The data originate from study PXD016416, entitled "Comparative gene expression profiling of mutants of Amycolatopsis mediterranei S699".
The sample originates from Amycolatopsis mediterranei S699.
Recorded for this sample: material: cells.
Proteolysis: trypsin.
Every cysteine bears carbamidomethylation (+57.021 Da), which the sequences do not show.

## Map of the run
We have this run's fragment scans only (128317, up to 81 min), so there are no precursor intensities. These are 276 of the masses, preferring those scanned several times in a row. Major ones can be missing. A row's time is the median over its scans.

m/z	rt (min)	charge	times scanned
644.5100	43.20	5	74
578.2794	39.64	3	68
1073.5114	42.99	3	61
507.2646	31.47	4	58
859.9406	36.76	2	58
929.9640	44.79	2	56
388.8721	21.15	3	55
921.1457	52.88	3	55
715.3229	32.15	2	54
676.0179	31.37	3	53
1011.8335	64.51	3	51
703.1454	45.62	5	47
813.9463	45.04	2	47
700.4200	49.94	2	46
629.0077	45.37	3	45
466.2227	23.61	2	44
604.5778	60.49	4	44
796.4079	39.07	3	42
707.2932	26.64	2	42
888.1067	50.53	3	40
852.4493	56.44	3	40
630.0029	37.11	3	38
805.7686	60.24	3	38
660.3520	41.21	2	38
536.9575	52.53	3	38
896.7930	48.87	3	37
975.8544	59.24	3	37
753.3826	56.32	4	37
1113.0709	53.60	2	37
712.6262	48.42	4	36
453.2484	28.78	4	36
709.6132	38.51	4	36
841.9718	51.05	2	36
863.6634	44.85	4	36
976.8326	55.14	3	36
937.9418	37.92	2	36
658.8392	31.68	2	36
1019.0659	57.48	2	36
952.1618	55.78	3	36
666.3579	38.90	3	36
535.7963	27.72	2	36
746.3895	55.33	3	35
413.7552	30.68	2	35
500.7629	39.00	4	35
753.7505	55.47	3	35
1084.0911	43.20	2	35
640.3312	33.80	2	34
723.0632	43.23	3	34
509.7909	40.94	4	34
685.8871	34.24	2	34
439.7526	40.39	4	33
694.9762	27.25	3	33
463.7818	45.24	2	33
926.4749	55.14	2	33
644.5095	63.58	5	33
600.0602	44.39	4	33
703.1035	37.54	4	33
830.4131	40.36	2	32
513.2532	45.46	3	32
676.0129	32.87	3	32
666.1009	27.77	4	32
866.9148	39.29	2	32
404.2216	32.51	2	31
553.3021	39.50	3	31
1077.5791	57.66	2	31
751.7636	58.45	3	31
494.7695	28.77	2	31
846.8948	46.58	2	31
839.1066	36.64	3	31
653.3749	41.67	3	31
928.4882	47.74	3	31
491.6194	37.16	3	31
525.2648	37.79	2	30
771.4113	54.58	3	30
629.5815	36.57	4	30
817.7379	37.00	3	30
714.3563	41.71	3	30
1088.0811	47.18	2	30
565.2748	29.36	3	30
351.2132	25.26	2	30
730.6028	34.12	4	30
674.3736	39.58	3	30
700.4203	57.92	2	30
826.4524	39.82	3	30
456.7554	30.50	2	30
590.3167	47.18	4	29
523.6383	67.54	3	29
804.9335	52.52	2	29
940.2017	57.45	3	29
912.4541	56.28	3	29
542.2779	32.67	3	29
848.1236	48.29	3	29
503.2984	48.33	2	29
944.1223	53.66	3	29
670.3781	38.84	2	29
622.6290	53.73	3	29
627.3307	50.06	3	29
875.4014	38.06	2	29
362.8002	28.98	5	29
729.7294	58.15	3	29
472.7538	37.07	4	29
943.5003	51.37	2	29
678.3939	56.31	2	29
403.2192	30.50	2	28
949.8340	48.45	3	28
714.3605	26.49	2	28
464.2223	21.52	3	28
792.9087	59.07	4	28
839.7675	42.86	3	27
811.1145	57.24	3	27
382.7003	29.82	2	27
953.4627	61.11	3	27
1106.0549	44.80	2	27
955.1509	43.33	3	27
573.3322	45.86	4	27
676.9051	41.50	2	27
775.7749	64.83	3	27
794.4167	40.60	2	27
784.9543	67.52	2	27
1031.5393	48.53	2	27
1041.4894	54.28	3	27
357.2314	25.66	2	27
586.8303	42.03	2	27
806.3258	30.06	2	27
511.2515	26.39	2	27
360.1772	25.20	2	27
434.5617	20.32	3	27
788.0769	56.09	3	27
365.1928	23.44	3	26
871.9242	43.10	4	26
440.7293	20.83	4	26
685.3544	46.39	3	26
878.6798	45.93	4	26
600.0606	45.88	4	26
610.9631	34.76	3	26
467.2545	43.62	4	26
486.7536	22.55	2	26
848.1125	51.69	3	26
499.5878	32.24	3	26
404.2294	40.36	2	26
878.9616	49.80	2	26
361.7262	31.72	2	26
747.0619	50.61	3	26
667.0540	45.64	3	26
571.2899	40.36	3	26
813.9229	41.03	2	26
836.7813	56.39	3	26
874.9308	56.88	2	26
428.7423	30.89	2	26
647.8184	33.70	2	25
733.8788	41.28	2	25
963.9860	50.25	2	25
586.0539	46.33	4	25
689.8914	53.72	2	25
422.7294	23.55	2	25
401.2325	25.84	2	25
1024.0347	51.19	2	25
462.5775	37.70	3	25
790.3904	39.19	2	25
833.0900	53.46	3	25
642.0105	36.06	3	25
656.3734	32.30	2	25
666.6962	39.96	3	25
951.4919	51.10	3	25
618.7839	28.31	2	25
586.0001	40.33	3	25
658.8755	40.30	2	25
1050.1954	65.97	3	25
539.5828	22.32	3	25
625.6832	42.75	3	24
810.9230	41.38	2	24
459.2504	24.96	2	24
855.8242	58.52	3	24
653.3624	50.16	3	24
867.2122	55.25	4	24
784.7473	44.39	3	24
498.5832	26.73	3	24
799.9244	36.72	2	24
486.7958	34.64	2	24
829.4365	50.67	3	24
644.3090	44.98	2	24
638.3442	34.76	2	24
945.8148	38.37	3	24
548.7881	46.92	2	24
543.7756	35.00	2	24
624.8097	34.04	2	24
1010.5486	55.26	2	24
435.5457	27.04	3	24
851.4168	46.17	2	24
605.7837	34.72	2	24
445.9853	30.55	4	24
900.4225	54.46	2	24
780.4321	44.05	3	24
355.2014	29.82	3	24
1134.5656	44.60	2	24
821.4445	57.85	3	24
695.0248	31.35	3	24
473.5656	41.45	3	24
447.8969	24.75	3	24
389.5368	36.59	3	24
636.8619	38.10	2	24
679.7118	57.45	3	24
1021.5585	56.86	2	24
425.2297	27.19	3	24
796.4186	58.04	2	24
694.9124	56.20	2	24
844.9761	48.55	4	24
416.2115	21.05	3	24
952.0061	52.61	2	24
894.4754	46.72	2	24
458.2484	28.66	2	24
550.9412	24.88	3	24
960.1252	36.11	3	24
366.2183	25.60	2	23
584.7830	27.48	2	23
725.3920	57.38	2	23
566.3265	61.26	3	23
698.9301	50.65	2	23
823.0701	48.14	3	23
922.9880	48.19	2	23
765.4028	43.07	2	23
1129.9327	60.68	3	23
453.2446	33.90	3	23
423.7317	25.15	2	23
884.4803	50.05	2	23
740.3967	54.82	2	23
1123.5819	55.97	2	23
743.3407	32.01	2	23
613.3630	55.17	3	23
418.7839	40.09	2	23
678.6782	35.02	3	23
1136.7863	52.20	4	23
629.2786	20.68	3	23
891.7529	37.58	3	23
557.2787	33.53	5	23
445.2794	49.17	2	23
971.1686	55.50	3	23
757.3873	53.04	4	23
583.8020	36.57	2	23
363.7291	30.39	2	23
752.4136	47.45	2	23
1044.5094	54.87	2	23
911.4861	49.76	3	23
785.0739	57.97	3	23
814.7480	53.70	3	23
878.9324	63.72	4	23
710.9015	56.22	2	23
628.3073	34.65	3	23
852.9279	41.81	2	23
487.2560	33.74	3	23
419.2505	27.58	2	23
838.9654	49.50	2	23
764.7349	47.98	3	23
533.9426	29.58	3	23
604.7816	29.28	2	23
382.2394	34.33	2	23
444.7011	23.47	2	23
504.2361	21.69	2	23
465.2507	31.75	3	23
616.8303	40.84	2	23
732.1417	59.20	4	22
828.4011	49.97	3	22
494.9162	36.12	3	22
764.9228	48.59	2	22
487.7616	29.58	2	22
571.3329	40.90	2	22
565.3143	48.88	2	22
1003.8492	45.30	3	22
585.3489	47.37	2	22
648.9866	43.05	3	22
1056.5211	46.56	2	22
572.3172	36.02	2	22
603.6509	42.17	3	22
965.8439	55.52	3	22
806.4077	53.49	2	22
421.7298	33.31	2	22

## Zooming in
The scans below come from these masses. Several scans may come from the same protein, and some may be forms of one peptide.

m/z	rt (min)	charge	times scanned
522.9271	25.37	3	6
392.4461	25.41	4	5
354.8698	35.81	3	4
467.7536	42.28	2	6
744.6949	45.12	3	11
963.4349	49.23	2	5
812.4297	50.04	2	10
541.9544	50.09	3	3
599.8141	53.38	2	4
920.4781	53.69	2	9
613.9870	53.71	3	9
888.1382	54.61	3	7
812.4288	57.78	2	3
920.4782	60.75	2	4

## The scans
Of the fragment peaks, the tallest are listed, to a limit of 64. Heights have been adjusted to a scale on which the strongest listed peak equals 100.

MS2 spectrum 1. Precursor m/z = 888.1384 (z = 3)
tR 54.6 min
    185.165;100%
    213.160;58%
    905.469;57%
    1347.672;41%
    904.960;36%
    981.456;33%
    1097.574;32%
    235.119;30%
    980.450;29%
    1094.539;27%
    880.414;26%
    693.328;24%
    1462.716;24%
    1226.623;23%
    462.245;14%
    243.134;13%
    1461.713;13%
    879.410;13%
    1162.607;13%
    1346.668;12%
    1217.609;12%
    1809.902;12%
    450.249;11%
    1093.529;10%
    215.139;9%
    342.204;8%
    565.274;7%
Match: VLEETGLLPHLNPGVLTWQDFQR - 0.90
From: FO synthase (fbiC, A0A9R0P3F5)
Fragment matches:
ion	m/z
a2	185.165
b2	213.160
b3	342.204
y3	450.249
internal PHLN	462.245
y4	565.274
y5	693.328
y6	879.410
y7	980.450
y7 iso1	981.456
y8	1093.529
y11	1346.668

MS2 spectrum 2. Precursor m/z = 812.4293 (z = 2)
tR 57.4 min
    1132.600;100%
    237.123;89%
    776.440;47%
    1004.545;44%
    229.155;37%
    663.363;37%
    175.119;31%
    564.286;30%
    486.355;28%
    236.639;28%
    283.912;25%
Match: TYGGIQEVIVQNFR - 0.90
From: FO synthase (fbiC, A0A9R0P3F5)
Fragment matches:
ion	m/z
y1	175.119
a2	237.123
y4	564.286
y5	663.363
y6	776.440
y8	1004.545
y9	1132.600

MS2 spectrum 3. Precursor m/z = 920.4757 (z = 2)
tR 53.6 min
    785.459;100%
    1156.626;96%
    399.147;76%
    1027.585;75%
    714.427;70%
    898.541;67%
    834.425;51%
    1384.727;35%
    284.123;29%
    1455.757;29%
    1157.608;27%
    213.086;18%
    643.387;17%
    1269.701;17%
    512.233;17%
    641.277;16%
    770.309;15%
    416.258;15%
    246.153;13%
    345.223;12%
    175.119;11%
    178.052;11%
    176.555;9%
Match: ATPDADLEELAANIAVAR - 0.99
From: FO synthase (fbiC, A0A9R0P3F5)
Fragment matches:
ion	m/z
y1	175.119
internal PD	213.086
y2	246.153
internal PDA	284.123
y3	345.223
internal PDAD	399.147
y4	416.258
internal PDADL	512.233
internal PDADLE	641.277
y6	643.387
y7	714.427
y8	785.459
y16^2	834.425
y9	898.541
y10	1027.585
y11	1156.626
y12	1269.701
y13	1384.727
y14	1455.757

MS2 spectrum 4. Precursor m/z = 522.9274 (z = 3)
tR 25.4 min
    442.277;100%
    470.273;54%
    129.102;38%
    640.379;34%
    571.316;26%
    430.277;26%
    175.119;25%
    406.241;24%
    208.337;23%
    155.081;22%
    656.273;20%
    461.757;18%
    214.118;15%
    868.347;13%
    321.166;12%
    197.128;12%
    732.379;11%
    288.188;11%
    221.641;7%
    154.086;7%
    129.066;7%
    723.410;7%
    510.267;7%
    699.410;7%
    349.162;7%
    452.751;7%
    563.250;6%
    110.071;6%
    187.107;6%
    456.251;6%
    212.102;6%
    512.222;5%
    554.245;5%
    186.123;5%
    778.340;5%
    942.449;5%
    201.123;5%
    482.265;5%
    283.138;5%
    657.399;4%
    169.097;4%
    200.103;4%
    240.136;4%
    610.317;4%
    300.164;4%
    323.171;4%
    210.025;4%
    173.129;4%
Match: GGPHYGSPDKEPAVR - 0.99
From: FO synthase (fbiC, A0A9R0P3F5)
Fragment matches:
ion	m/z
immonium H	110.071
y1	175.119
b3	212.102
y4^2	221.641
a4	321.166
b4	349.162
y4	442.277
y8^2	456.251
b5	512.222
b11-18^2	554.245
b11^2	563.250
y5	571.316
b7	656.273
y6	699.410
b9	868.347

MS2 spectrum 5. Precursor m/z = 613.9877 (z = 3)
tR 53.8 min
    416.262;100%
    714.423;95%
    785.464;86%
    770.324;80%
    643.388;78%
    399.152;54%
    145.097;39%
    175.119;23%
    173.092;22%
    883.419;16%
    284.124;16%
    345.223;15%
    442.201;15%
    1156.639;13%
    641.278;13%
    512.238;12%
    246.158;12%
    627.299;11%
The same neutral mass as scan 3, in a different charge state and at about the same time. Shared peaks include that scan's y1, y2, y3, y4, y6, y7, y8 and y11.
Match: ATPDADLEELAANIAVAR - 0.99
From: FO synthase (fbiC, A0A9R0P3F5)
Fragment matches:
ion	m/z
a2	145.097
b2	173.092
y1	175.119
y2	246.158
internal PDA	284.124
y3	345.223
internal PDAD	399.152
y4	416.262
internal PDADL	512.238
internal PDADLE	641.278
y6	643.388
y7	714.423
y8	785.464
y11	1156.639

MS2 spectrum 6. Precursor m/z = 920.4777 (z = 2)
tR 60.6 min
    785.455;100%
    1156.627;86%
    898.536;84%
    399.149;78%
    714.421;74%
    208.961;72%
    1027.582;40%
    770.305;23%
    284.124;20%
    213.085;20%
The same neutral mass as scan 5, in a different charge state, but 7 min later. The peaks in common include scan 5's y7, y8 and y11.
Match: ATPDADLEELAANIAVAR - 0.90
From: FO synthase (fbiC, A0A9R0P3F5)
Fragment matches:
ion	m/z
internal PD	213.085
internal PDA	284.124
internal PDAD	399.149
y7	714.421
y8	785.455
y9	898.536
y10	1027.582
y11	1156.627

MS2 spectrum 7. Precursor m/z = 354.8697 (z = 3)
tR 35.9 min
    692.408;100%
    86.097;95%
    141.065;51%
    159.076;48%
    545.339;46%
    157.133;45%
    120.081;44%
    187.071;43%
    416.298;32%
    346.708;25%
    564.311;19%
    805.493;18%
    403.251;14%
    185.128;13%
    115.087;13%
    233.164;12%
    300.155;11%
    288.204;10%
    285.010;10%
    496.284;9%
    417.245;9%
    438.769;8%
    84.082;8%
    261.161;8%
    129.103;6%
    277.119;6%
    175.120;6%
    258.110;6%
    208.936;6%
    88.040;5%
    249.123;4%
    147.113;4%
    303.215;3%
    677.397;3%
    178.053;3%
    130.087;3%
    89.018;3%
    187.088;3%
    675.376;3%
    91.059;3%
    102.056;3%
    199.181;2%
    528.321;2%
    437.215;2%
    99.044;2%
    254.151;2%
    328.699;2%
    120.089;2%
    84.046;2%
Match: ADALFEIRK - 0.99
From: FO synthase (fbiC, A0A9R0P3F5)
Fragment matches:
ion	m/z
immonium E-18	84.046
immonium K-17	84.082
immonium L/I	86.097
immonium D	88.040
immonium E	102.056
immonium F	120.081
y1-18	129.103
y1-17	130.087
y1	147.113
internal AL-28	157.133
a2	159.076
internal AL	185.128
b2	187.071
internal LF-28	233.164
internal FE-28	249.123
b3	258.110
internal LF	261.161
internal FE	277.119
internal DAL	300.155
y2	303.215
y5^2	346.708
y6^2	403.251
y3	416.298
y7^2	438.769
y8^2	496.284
y4	545.339
y5-17	675.376
y5	692.408
y6	805.493

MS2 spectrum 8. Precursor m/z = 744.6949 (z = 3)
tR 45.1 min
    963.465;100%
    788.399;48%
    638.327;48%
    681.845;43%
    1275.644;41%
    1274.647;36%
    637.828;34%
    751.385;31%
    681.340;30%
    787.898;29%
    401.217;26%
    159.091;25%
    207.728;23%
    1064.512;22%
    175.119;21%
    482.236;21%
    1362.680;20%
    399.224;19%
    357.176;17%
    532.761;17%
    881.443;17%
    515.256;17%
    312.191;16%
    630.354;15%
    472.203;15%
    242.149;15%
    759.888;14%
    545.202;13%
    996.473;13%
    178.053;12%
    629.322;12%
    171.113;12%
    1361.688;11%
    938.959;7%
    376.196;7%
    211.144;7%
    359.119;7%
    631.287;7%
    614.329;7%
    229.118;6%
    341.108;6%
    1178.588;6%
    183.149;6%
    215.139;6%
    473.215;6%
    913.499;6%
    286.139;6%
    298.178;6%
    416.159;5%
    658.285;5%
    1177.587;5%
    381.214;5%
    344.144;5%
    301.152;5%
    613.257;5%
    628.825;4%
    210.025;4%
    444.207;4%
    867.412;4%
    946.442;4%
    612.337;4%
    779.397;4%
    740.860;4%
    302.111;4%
Match: AGIDDWGGVSPLTPDHVNPER - 0.99
From: FO synthase (fbiC, A0A9R0P3F5)
Fragment matches:
ion	m/z
immonium W	159.091
internal GI	171.113
y1	175.119
internal PL-28	183.149
internal PL	211.144
internal LT	215.139
internal ID	229.118
b3	242.149
internal GID	286.139
internal SPL	298.178
internal GGVS	301.152
internal DW	302.111
internal PLT	312.191
internal IDD	344.144
b4	357.176
y6^2	376.196
internal SPLT	399.224
y3	401.217
internal DWGG	416.159
a5	444.207
b5	472.203
y8^2	482.236
y4	515.256
y9^2	532.761
y5	614.329
y11-18^2	628.825
y11-17^2	629.322
y11^2	637.828
y11^2 iso1	638.327
b6	658.285
y12^2	681.340
y12^2 iso1	681.845
y6	751.385
y15^2	787.898
y15^2 iso1	788.399
y8-17	946.442
y8	963.465
y9	1064.512
y10	1177.587
y10 iso1	1178.588
y11	1274.647
y11 iso1	1275.644
y12	1361.688

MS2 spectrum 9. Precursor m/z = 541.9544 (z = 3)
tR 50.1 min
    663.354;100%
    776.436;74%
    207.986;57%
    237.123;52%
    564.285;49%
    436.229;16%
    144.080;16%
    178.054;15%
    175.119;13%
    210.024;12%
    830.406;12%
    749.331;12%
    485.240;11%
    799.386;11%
The same neutral mass as scan 2, at another charge, but 7 min earlier. Recurring here: that scan's y1, y4, y5 and y6.
Match: TYGGIQEVIVQNFR - 0.90
From: FO synthase (fbiC, A0A9R0P3F5)
Fragment matches:
ion	m/z
y1	175.119
a2	237.123
y3	436.229
y4	564.285
y5	663.354
y6	776.436
b8-18	830.406

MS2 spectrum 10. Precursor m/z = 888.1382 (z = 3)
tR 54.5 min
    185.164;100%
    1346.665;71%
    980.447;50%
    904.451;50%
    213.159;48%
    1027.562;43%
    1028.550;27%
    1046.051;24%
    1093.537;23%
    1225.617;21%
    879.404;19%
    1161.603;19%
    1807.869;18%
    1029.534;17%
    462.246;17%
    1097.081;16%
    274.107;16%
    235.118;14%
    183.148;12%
The same precursor as scan 1 and at about the same time. Shared peaks include scan 1's b2, y6, y7, y8 and y11.
Match: VLEETGLLPHLNPGVLTWQDFQR - 0.90
From: FO synthase (fbiC, A0A9R0P3F5)
Fragment matches:
ion	m/z
a2	185.164
b2	213.159
internal PH	235.118
y6	879.404
y15^2	904.451
y7	980.447
y18^2	1046.051
y8	1093.537
y21^2	1225.617
y11	1346.665

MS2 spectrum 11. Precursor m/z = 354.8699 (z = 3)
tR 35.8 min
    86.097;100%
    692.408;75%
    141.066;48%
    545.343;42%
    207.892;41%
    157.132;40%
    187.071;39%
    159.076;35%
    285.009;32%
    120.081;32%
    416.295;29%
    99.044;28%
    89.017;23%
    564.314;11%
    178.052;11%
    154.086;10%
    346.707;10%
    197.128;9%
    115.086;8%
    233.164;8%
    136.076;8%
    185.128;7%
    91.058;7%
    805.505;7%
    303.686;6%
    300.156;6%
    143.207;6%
Same precursor as scan 7 and at about the same time. Recurring here: scan 7's b2, y3, y4, y5, y5^2 and y6.
Match: ADALFEIRK - 0.99
From: FO synthase (fbiC, A0A9R0P3F5)
Fragment matches:
ion	m/z
immonium L/I	86.097
immonium F	120.081
internal AL-28	157.132
a2	159.076
internal AL	185.128
b2	187.071
internal DAL	300.156
y5^2	346.707
y3	416.295
y4	545.343
y5	692.408
y6	805.505

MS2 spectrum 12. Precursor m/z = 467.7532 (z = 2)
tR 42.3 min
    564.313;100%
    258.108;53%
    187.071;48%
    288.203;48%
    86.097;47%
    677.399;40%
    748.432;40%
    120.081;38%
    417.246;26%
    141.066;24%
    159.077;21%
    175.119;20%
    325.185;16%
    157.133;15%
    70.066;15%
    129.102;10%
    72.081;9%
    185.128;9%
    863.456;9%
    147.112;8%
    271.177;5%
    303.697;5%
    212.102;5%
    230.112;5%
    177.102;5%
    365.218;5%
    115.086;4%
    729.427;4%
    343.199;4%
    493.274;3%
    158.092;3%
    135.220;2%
Relative to scan 7, this peptide measures about 128.10 Da lighter. The peaks in common include scan 7's b2 and b3. Shifted by that mass: that scan's y2 to 175.119 (y1 here), y3 to 288.203 (y2 here), y4 to 417.246 (y3 here), y5 to 564.313 (y4 here), y6 to 677.399 (y5 here).
Match: ADALFEIR - 0.99
From: FO synthase (fbiC, A0A9R0P3F5)
Fragment matches:
ion	m/z
immonium L/I	86.097
immonium F	120.081
internal AL-28	157.133
y1-17	158.092
a2	159.077
y1	175.119
internal AL	185.128
b2	187.071
a3	230.112
b3	258.108
y2-17	271.177
y2	288.203
y3	417.246
y4	564.313
y5	677.399
y6	748.432
y7	863.456

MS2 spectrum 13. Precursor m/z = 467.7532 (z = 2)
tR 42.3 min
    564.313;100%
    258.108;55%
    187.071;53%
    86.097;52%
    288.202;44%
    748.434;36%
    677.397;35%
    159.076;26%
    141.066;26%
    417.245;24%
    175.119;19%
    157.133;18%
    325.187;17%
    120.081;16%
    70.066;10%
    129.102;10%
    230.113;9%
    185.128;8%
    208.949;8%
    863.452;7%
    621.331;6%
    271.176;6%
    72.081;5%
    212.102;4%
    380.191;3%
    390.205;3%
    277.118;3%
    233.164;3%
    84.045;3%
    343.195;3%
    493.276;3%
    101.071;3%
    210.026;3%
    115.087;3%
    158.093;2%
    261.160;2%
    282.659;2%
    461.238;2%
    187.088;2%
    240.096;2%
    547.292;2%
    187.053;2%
Same precursor as scan 12 and at about the same time. The peaks in common include that scan's b2, b3, y1, y2, y3, y4, y5 and y6.
Match: ADALFEIR - 0.99
From: FO synthase (fbiC, A0A9R0P3F5)
Fragment matches:
ion	m/z
immonium E-18	84.045
immonium L/I	86.097
immonium F	120.081
internal AL-28	157.133
y1-17	158.093
a2	159.076
y1	175.119
internal AL	185.128
b2	187.071
a3	230.113
internal LF-28	233.164
b3-18	240.096
b3	258.108
internal LF	261.160
y2-17	271.176
internal FE	277.118
y4^2	282.659
y2	288.202
internal LFE	390.205
y3	417.245
internal ALFE	461.238
y4-17	547.292
y4	564.313
y5	677.397
y6	748.434

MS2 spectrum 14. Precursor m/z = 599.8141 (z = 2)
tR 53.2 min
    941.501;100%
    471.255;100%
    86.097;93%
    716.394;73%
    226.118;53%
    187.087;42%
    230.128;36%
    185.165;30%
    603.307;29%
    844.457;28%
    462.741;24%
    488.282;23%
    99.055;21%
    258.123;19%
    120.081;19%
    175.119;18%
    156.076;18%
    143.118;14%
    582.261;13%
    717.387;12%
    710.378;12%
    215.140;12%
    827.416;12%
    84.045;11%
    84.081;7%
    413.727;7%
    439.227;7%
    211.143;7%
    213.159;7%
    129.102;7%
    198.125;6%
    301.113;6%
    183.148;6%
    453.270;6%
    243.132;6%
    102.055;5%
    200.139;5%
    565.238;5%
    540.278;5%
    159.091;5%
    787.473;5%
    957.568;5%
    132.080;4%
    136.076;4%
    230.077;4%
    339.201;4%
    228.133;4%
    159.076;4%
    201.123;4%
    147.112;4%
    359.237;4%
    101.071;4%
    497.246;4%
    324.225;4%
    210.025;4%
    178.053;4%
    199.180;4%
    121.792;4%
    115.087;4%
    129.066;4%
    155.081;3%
Match: AWPQIDELAR - 0.99
From: FO synthase (fbiC, A0A9R0P3F5)
Fragment matches:
ion	m/z
immonium E-18	84.045
immonium L/I	86.097
immonium Q	101.071
immonium E	102.055
immonium W	159.091
y1	175.119
internal PQ-28	198.125
internal EL-28	215.140
internal PQ	226.118
a2	230.128
internal EL	243.132
b2	258.123
internal PQI	339.201
y3	359.237
y7-18^2	413.727
y8-17^2	462.741
y8^2	471.255
y4	488.282
y5	603.307
y6	716.394
y7-17	827.416
y7	844.457
y8	941.501

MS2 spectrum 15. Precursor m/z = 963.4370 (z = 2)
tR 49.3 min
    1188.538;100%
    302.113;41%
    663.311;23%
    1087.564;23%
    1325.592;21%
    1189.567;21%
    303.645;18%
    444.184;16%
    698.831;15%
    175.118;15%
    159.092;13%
Match: DWLDAHGYDDTLSYVR - 0.90
From: FO synthase (fbiC, A0A9R0P3F5)
Fragment matches:
ion	m/z
immonium W	159.092
y1	175.118
b2	302.113
y11^2	663.311
y12^2	698.831
y10	1188.538
y11	1325.592

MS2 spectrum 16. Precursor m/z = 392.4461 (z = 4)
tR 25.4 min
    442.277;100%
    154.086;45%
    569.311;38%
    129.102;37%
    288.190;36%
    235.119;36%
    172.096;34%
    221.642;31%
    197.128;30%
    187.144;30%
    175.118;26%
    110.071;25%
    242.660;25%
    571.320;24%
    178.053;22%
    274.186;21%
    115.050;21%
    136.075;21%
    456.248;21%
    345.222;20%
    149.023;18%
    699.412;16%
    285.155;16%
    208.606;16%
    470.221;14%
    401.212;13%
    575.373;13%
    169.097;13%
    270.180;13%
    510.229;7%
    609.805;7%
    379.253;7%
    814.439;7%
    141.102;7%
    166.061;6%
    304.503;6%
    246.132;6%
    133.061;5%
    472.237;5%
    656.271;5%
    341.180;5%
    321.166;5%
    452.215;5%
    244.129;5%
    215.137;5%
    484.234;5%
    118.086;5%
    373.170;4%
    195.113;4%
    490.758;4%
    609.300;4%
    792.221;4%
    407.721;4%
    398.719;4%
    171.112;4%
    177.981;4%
The same neutral mass as scan 4, in a different charge state and at about the same time. Recurring here: scan 4's b7, y1, y4, y4^2, y5, y6 and y8^2.
Match: GGPHYGSPDKEPAVR - 0.99
From: FO synthase (fbiC, A0A9R0P3F5)
Fragment matches:
ion	m/z
immonium H	110.071
b2	115.050
immonium Y	136.075
y1	175.118
y4^2	221.642
y2	274.186
y8^3	304.503
internal PDK	341.180
y3	345.222
internal DKE	373.170
y7-18^2	398.719
y7^2	407.721
y4	442.277
y8^2	456.248
internal PDKE	470.221
y9-18^2	490.758
y5	571.320
y11^2	609.805
b7	656.271
y6	699.412
y7	814.439

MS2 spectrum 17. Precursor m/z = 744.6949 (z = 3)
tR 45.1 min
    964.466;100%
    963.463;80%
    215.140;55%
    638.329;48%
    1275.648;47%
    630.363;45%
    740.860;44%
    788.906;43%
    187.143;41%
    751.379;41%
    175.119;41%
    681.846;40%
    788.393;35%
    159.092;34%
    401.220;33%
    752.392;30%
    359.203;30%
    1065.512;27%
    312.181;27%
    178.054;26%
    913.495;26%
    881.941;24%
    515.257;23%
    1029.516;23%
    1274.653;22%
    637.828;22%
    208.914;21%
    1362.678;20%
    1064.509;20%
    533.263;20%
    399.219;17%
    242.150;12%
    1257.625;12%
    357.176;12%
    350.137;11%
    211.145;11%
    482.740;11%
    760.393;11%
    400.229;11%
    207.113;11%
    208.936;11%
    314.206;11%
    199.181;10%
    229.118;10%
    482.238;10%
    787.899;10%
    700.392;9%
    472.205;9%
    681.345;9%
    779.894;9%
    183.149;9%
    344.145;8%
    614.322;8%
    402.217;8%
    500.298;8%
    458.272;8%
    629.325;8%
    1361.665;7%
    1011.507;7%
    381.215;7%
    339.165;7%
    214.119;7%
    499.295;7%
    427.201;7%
Same precursor as scan 8 and at about the same time. The peaks in common include scan 8's y8, y8^2, y9, y11, y11^2, y12, y12^2 and y15^2.
Match: AGIDDWGGVSPLTPDHVNPER - 0.99
From: FO synthase (fbiC, A0A9R0P3F5)
Fragment matches:
ion	m/z
immonium W	159.092
y1	175.119
internal GGV	214.119
b3	242.150
b4-18	339.165
internal IDD	344.145
b4	357.176
y3	401.220
b5	472.205
y8^2	482.238
y8^2 iso1	482.740
y4	515.257
y5	614.322
y11-17^2	629.325
y11^2	637.828
y12^2	681.345
y6	751.379
y15^2	787.899
y8	963.463
y9	1064.509
y11-17	1257.625
y11	1274.653
y12	1361.665

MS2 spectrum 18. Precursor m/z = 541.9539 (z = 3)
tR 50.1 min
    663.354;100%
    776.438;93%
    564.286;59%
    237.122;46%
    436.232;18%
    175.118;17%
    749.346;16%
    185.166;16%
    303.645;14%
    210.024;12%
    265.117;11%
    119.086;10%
Same precursor as scan 9 and at about the same time. Recurring here: that scan's y1, y3, y4, y5 and y6.
Match: TYGGIQEVIVQNFR - 0.99
From: FO synthase (fbiC, A0A9R0P3F5)
Fragment matches:
ion	m/z
y1	175.118
a2	237.122
b2	265.117
y3	436.232
y4	564.286
y5	663.354
b7	749.346
y6	776.438

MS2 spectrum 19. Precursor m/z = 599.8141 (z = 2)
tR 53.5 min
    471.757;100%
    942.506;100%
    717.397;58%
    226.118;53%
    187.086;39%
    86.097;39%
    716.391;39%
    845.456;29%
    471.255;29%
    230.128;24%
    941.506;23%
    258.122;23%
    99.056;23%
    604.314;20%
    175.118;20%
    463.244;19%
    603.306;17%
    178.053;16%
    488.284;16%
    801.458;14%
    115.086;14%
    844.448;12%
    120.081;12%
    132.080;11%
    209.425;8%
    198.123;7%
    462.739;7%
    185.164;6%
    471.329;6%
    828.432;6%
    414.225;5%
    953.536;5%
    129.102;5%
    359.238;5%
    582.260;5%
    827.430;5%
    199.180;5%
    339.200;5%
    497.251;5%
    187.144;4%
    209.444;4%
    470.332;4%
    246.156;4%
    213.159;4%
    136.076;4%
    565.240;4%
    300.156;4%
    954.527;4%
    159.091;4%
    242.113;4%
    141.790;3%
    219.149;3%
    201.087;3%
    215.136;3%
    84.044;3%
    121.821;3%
Same precursor as scan 14 and at about the same time. Recurring here: scan 14's y1, y3, y4, y5, y6, y7, y8 and y8^2.
Match: AWPQIDELAR - 0.99
From: FO synthase (fbiC, A0A9R0P3F5)
Fragment matches:
ion	m/z
immonium E-18	84.044
immonium L/I	86.097
immonium W	159.091
y1	175.118
a2	230.128
y2	246.156
b2	258.122
internal PQI	339.200
y3	359.238
y8-17^2	462.739
y8^2	471.255
y4	488.284
y5	603.306
y6	716.391
y7-17	827.430
y7	844.448
y8	941.506

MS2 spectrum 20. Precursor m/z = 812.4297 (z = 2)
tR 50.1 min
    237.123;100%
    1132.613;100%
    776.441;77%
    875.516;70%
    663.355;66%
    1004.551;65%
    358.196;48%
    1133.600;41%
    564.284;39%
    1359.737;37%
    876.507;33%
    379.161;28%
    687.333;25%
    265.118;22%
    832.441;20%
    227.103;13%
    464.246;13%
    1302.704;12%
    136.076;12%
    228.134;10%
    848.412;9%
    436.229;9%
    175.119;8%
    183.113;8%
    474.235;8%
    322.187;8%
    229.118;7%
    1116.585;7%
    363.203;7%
The same precursor as scan 2, but 7 min earlier. Recurring here: scan 2's y1, y4, y5, y6, y8 and y9.
Match: TYGGIQEVIVQNFR - 0.99
From: FO synthase (fbiC, A0A9R0P3F5)
Fragment matches:
ion	m/z
immonium Y	136.076
y1	175.119
internal VQ	228.134
internal EV	229.118
a2	237.123
b2	265.118
y2	322.187
b4	379.161
y3	436.229
b5-18	474.235
y4	564.284
y5	663.355
y6	776.441
b8	848.412
y7	875.516
y8	1004.551
y9	1132.613
y11	1302.704
y12	1359.737

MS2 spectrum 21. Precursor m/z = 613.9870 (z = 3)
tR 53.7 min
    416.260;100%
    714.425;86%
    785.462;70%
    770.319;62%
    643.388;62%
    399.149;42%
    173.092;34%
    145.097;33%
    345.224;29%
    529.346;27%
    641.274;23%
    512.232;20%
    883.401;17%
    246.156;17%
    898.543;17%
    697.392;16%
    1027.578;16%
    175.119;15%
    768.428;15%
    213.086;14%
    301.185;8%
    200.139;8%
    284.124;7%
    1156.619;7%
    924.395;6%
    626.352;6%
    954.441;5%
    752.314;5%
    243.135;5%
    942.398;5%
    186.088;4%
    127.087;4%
Same neutral mass as scan 6, at another charge, but 7 min earlier. The peaks in common include scan 6's y7, y8, y9 and y10.
Match: ATPDADLEELAANIAVAR - 0.99
From: FO synthase (fbiC, A0A9R0P3F5)
Fragment matches:
ion	m/z
a2	145.097
b2	173.092
y1	175.119
internal AN	186.088
internal PD	213.086
internal LE	243.135
y2	246.156
internal PDA	284.124
y3	345.224
internal PDAD	399.149
y4	416.260
internal PDADL	512.232
y5	529.346
internal PDADLE	641.274
y6	643.388
y7-17	697.392
y7	714.425
y8-17	768.428
y8	785.462
y9	898.543
b9-18	924.395
b9	942.398
y10	1027.578

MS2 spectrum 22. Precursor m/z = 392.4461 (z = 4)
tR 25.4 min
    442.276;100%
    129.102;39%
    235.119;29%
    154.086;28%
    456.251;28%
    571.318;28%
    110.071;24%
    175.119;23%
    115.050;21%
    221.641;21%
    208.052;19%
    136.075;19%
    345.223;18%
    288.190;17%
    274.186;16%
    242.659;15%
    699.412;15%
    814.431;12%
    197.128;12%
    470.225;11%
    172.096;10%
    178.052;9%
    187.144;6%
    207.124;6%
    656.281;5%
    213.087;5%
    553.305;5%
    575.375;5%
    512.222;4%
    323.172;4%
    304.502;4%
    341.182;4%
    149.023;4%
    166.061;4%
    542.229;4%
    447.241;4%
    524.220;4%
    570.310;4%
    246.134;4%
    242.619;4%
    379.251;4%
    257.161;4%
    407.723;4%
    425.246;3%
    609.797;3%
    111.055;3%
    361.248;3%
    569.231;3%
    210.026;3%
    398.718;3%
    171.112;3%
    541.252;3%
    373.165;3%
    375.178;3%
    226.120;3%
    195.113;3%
Same precursor as scan 16 and at about the same time. Shared peaks include scan 16's y4, y4^2, y5, y6, y7, y7^2, y8^2 and y8^3.
Match: GGPHYGSPDKEPAVR - 0.99
From: FO synthase (fbiC, A0A9R0P3F5)
Fragment matches:
ion	m/z
immonium H	110.071
b2	115.050
immonium Y	136.075
internal AV	171.112
y1	175.119
internal PH-28	207.124
internal PD	213.087
y4^2	221.641
internal PH	235.119
y2-17	257.161
y2	274.186
y8^3	304.502
internal PDK	341.182
y3	345.223
y7-18^2	398.718
y7^2	407.723
y4-17	425.246
y4	442.276
y8-18^2	447.241
y8^2	456.251
internal PDKE	470.225
b5	512.222
y5-18	553.305
y5	571.318
b7	656.281
y6	699.412
y7	814.431

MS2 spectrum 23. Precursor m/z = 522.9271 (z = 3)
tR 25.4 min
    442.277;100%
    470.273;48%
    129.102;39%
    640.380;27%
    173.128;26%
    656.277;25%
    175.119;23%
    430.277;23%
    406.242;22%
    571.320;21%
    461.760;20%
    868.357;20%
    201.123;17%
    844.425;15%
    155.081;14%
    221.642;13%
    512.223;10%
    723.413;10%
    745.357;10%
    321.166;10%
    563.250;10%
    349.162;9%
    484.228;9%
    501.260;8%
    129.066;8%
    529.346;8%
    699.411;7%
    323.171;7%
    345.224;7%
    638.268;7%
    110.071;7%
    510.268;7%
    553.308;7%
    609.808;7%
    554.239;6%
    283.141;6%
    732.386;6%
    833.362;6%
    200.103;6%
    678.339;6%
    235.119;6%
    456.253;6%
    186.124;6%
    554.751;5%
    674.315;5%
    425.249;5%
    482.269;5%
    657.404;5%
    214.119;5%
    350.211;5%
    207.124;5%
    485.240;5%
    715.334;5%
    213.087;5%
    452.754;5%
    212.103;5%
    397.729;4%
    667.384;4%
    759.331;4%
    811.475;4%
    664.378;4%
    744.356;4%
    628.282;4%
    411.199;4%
Same precursor as scan 4 and at about the same time. Recurring here: scan 4's b9, b11^2, y1, y4, y4^2, y5, y6 and y8^2.
Match: GGPHYGSPDKEPAVR - 0.99
From: FO synthase (fbiC, A0A9R0P3F5)
Fragment matches:
ion	m/z
immonium H	110.071
internal GP	155.081
y1	175.119
internal PH-28	207.124
b3	212.103
internal PD	213.087
y4^2	221.642
internal PH	235.119
a4	321.166
y3	345.224
b4	349.162
y6^2	350.211
y4-17	425.249
y4	442.277
y8^2	456.253
a5	484.228
b5	512.223
y5-18	553.308
b11^2	563.250
y5	571.320
y11^2	609.808
a7	628.282
b7-18	638.268
b7	656.277
y12^2	678.339
y6	699.411
b9	868.357

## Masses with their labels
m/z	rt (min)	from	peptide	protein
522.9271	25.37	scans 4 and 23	GGPHYGSPDKEPAVR	fbiC
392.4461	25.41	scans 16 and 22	GGPHYGSPDKEPAVR	fbiC
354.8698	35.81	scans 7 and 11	ADALFEIRK	fbiC
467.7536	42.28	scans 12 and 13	ADALFEIR	fbiC
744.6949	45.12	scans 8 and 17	AGIDDWGGVSPLTPDHVNPER	fbiC
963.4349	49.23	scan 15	DWLDAHGYDDTLSYVR	fbiC
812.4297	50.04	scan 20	TYGGIQEVIVQNFR	fbiC
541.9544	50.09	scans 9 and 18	TYGGIQEVIVQNFR	fbiC
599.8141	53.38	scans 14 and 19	AWPQIDELAR	fbiC
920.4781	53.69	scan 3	ATPDADLEELAANIAVAR	fbiC
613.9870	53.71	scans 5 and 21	ATPDADLEELAANIAVAR	fbiC
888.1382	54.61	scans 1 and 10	VLEETGLLPHLNPGVLTWQDFQR	fbiC
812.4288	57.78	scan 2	TYGGIQEVIVQNFR	fbiC
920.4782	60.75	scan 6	ATPDADLEELAANIAVAR	fbiC

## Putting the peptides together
- Scans 1, 2, 3, 4, 5, 6, 7, 8, 9, 10, 11, 12, 13, 14, 15, 16, 17, 18, 19, 20, 21, 22 and 23: 9 peptides of FO synthase (fbiC, A0A9R0P3F5). These scans cover residues 140-155, 161-183, 207-221, 251-259, 263-276, 285-302 and 328-358 of its 865 residues.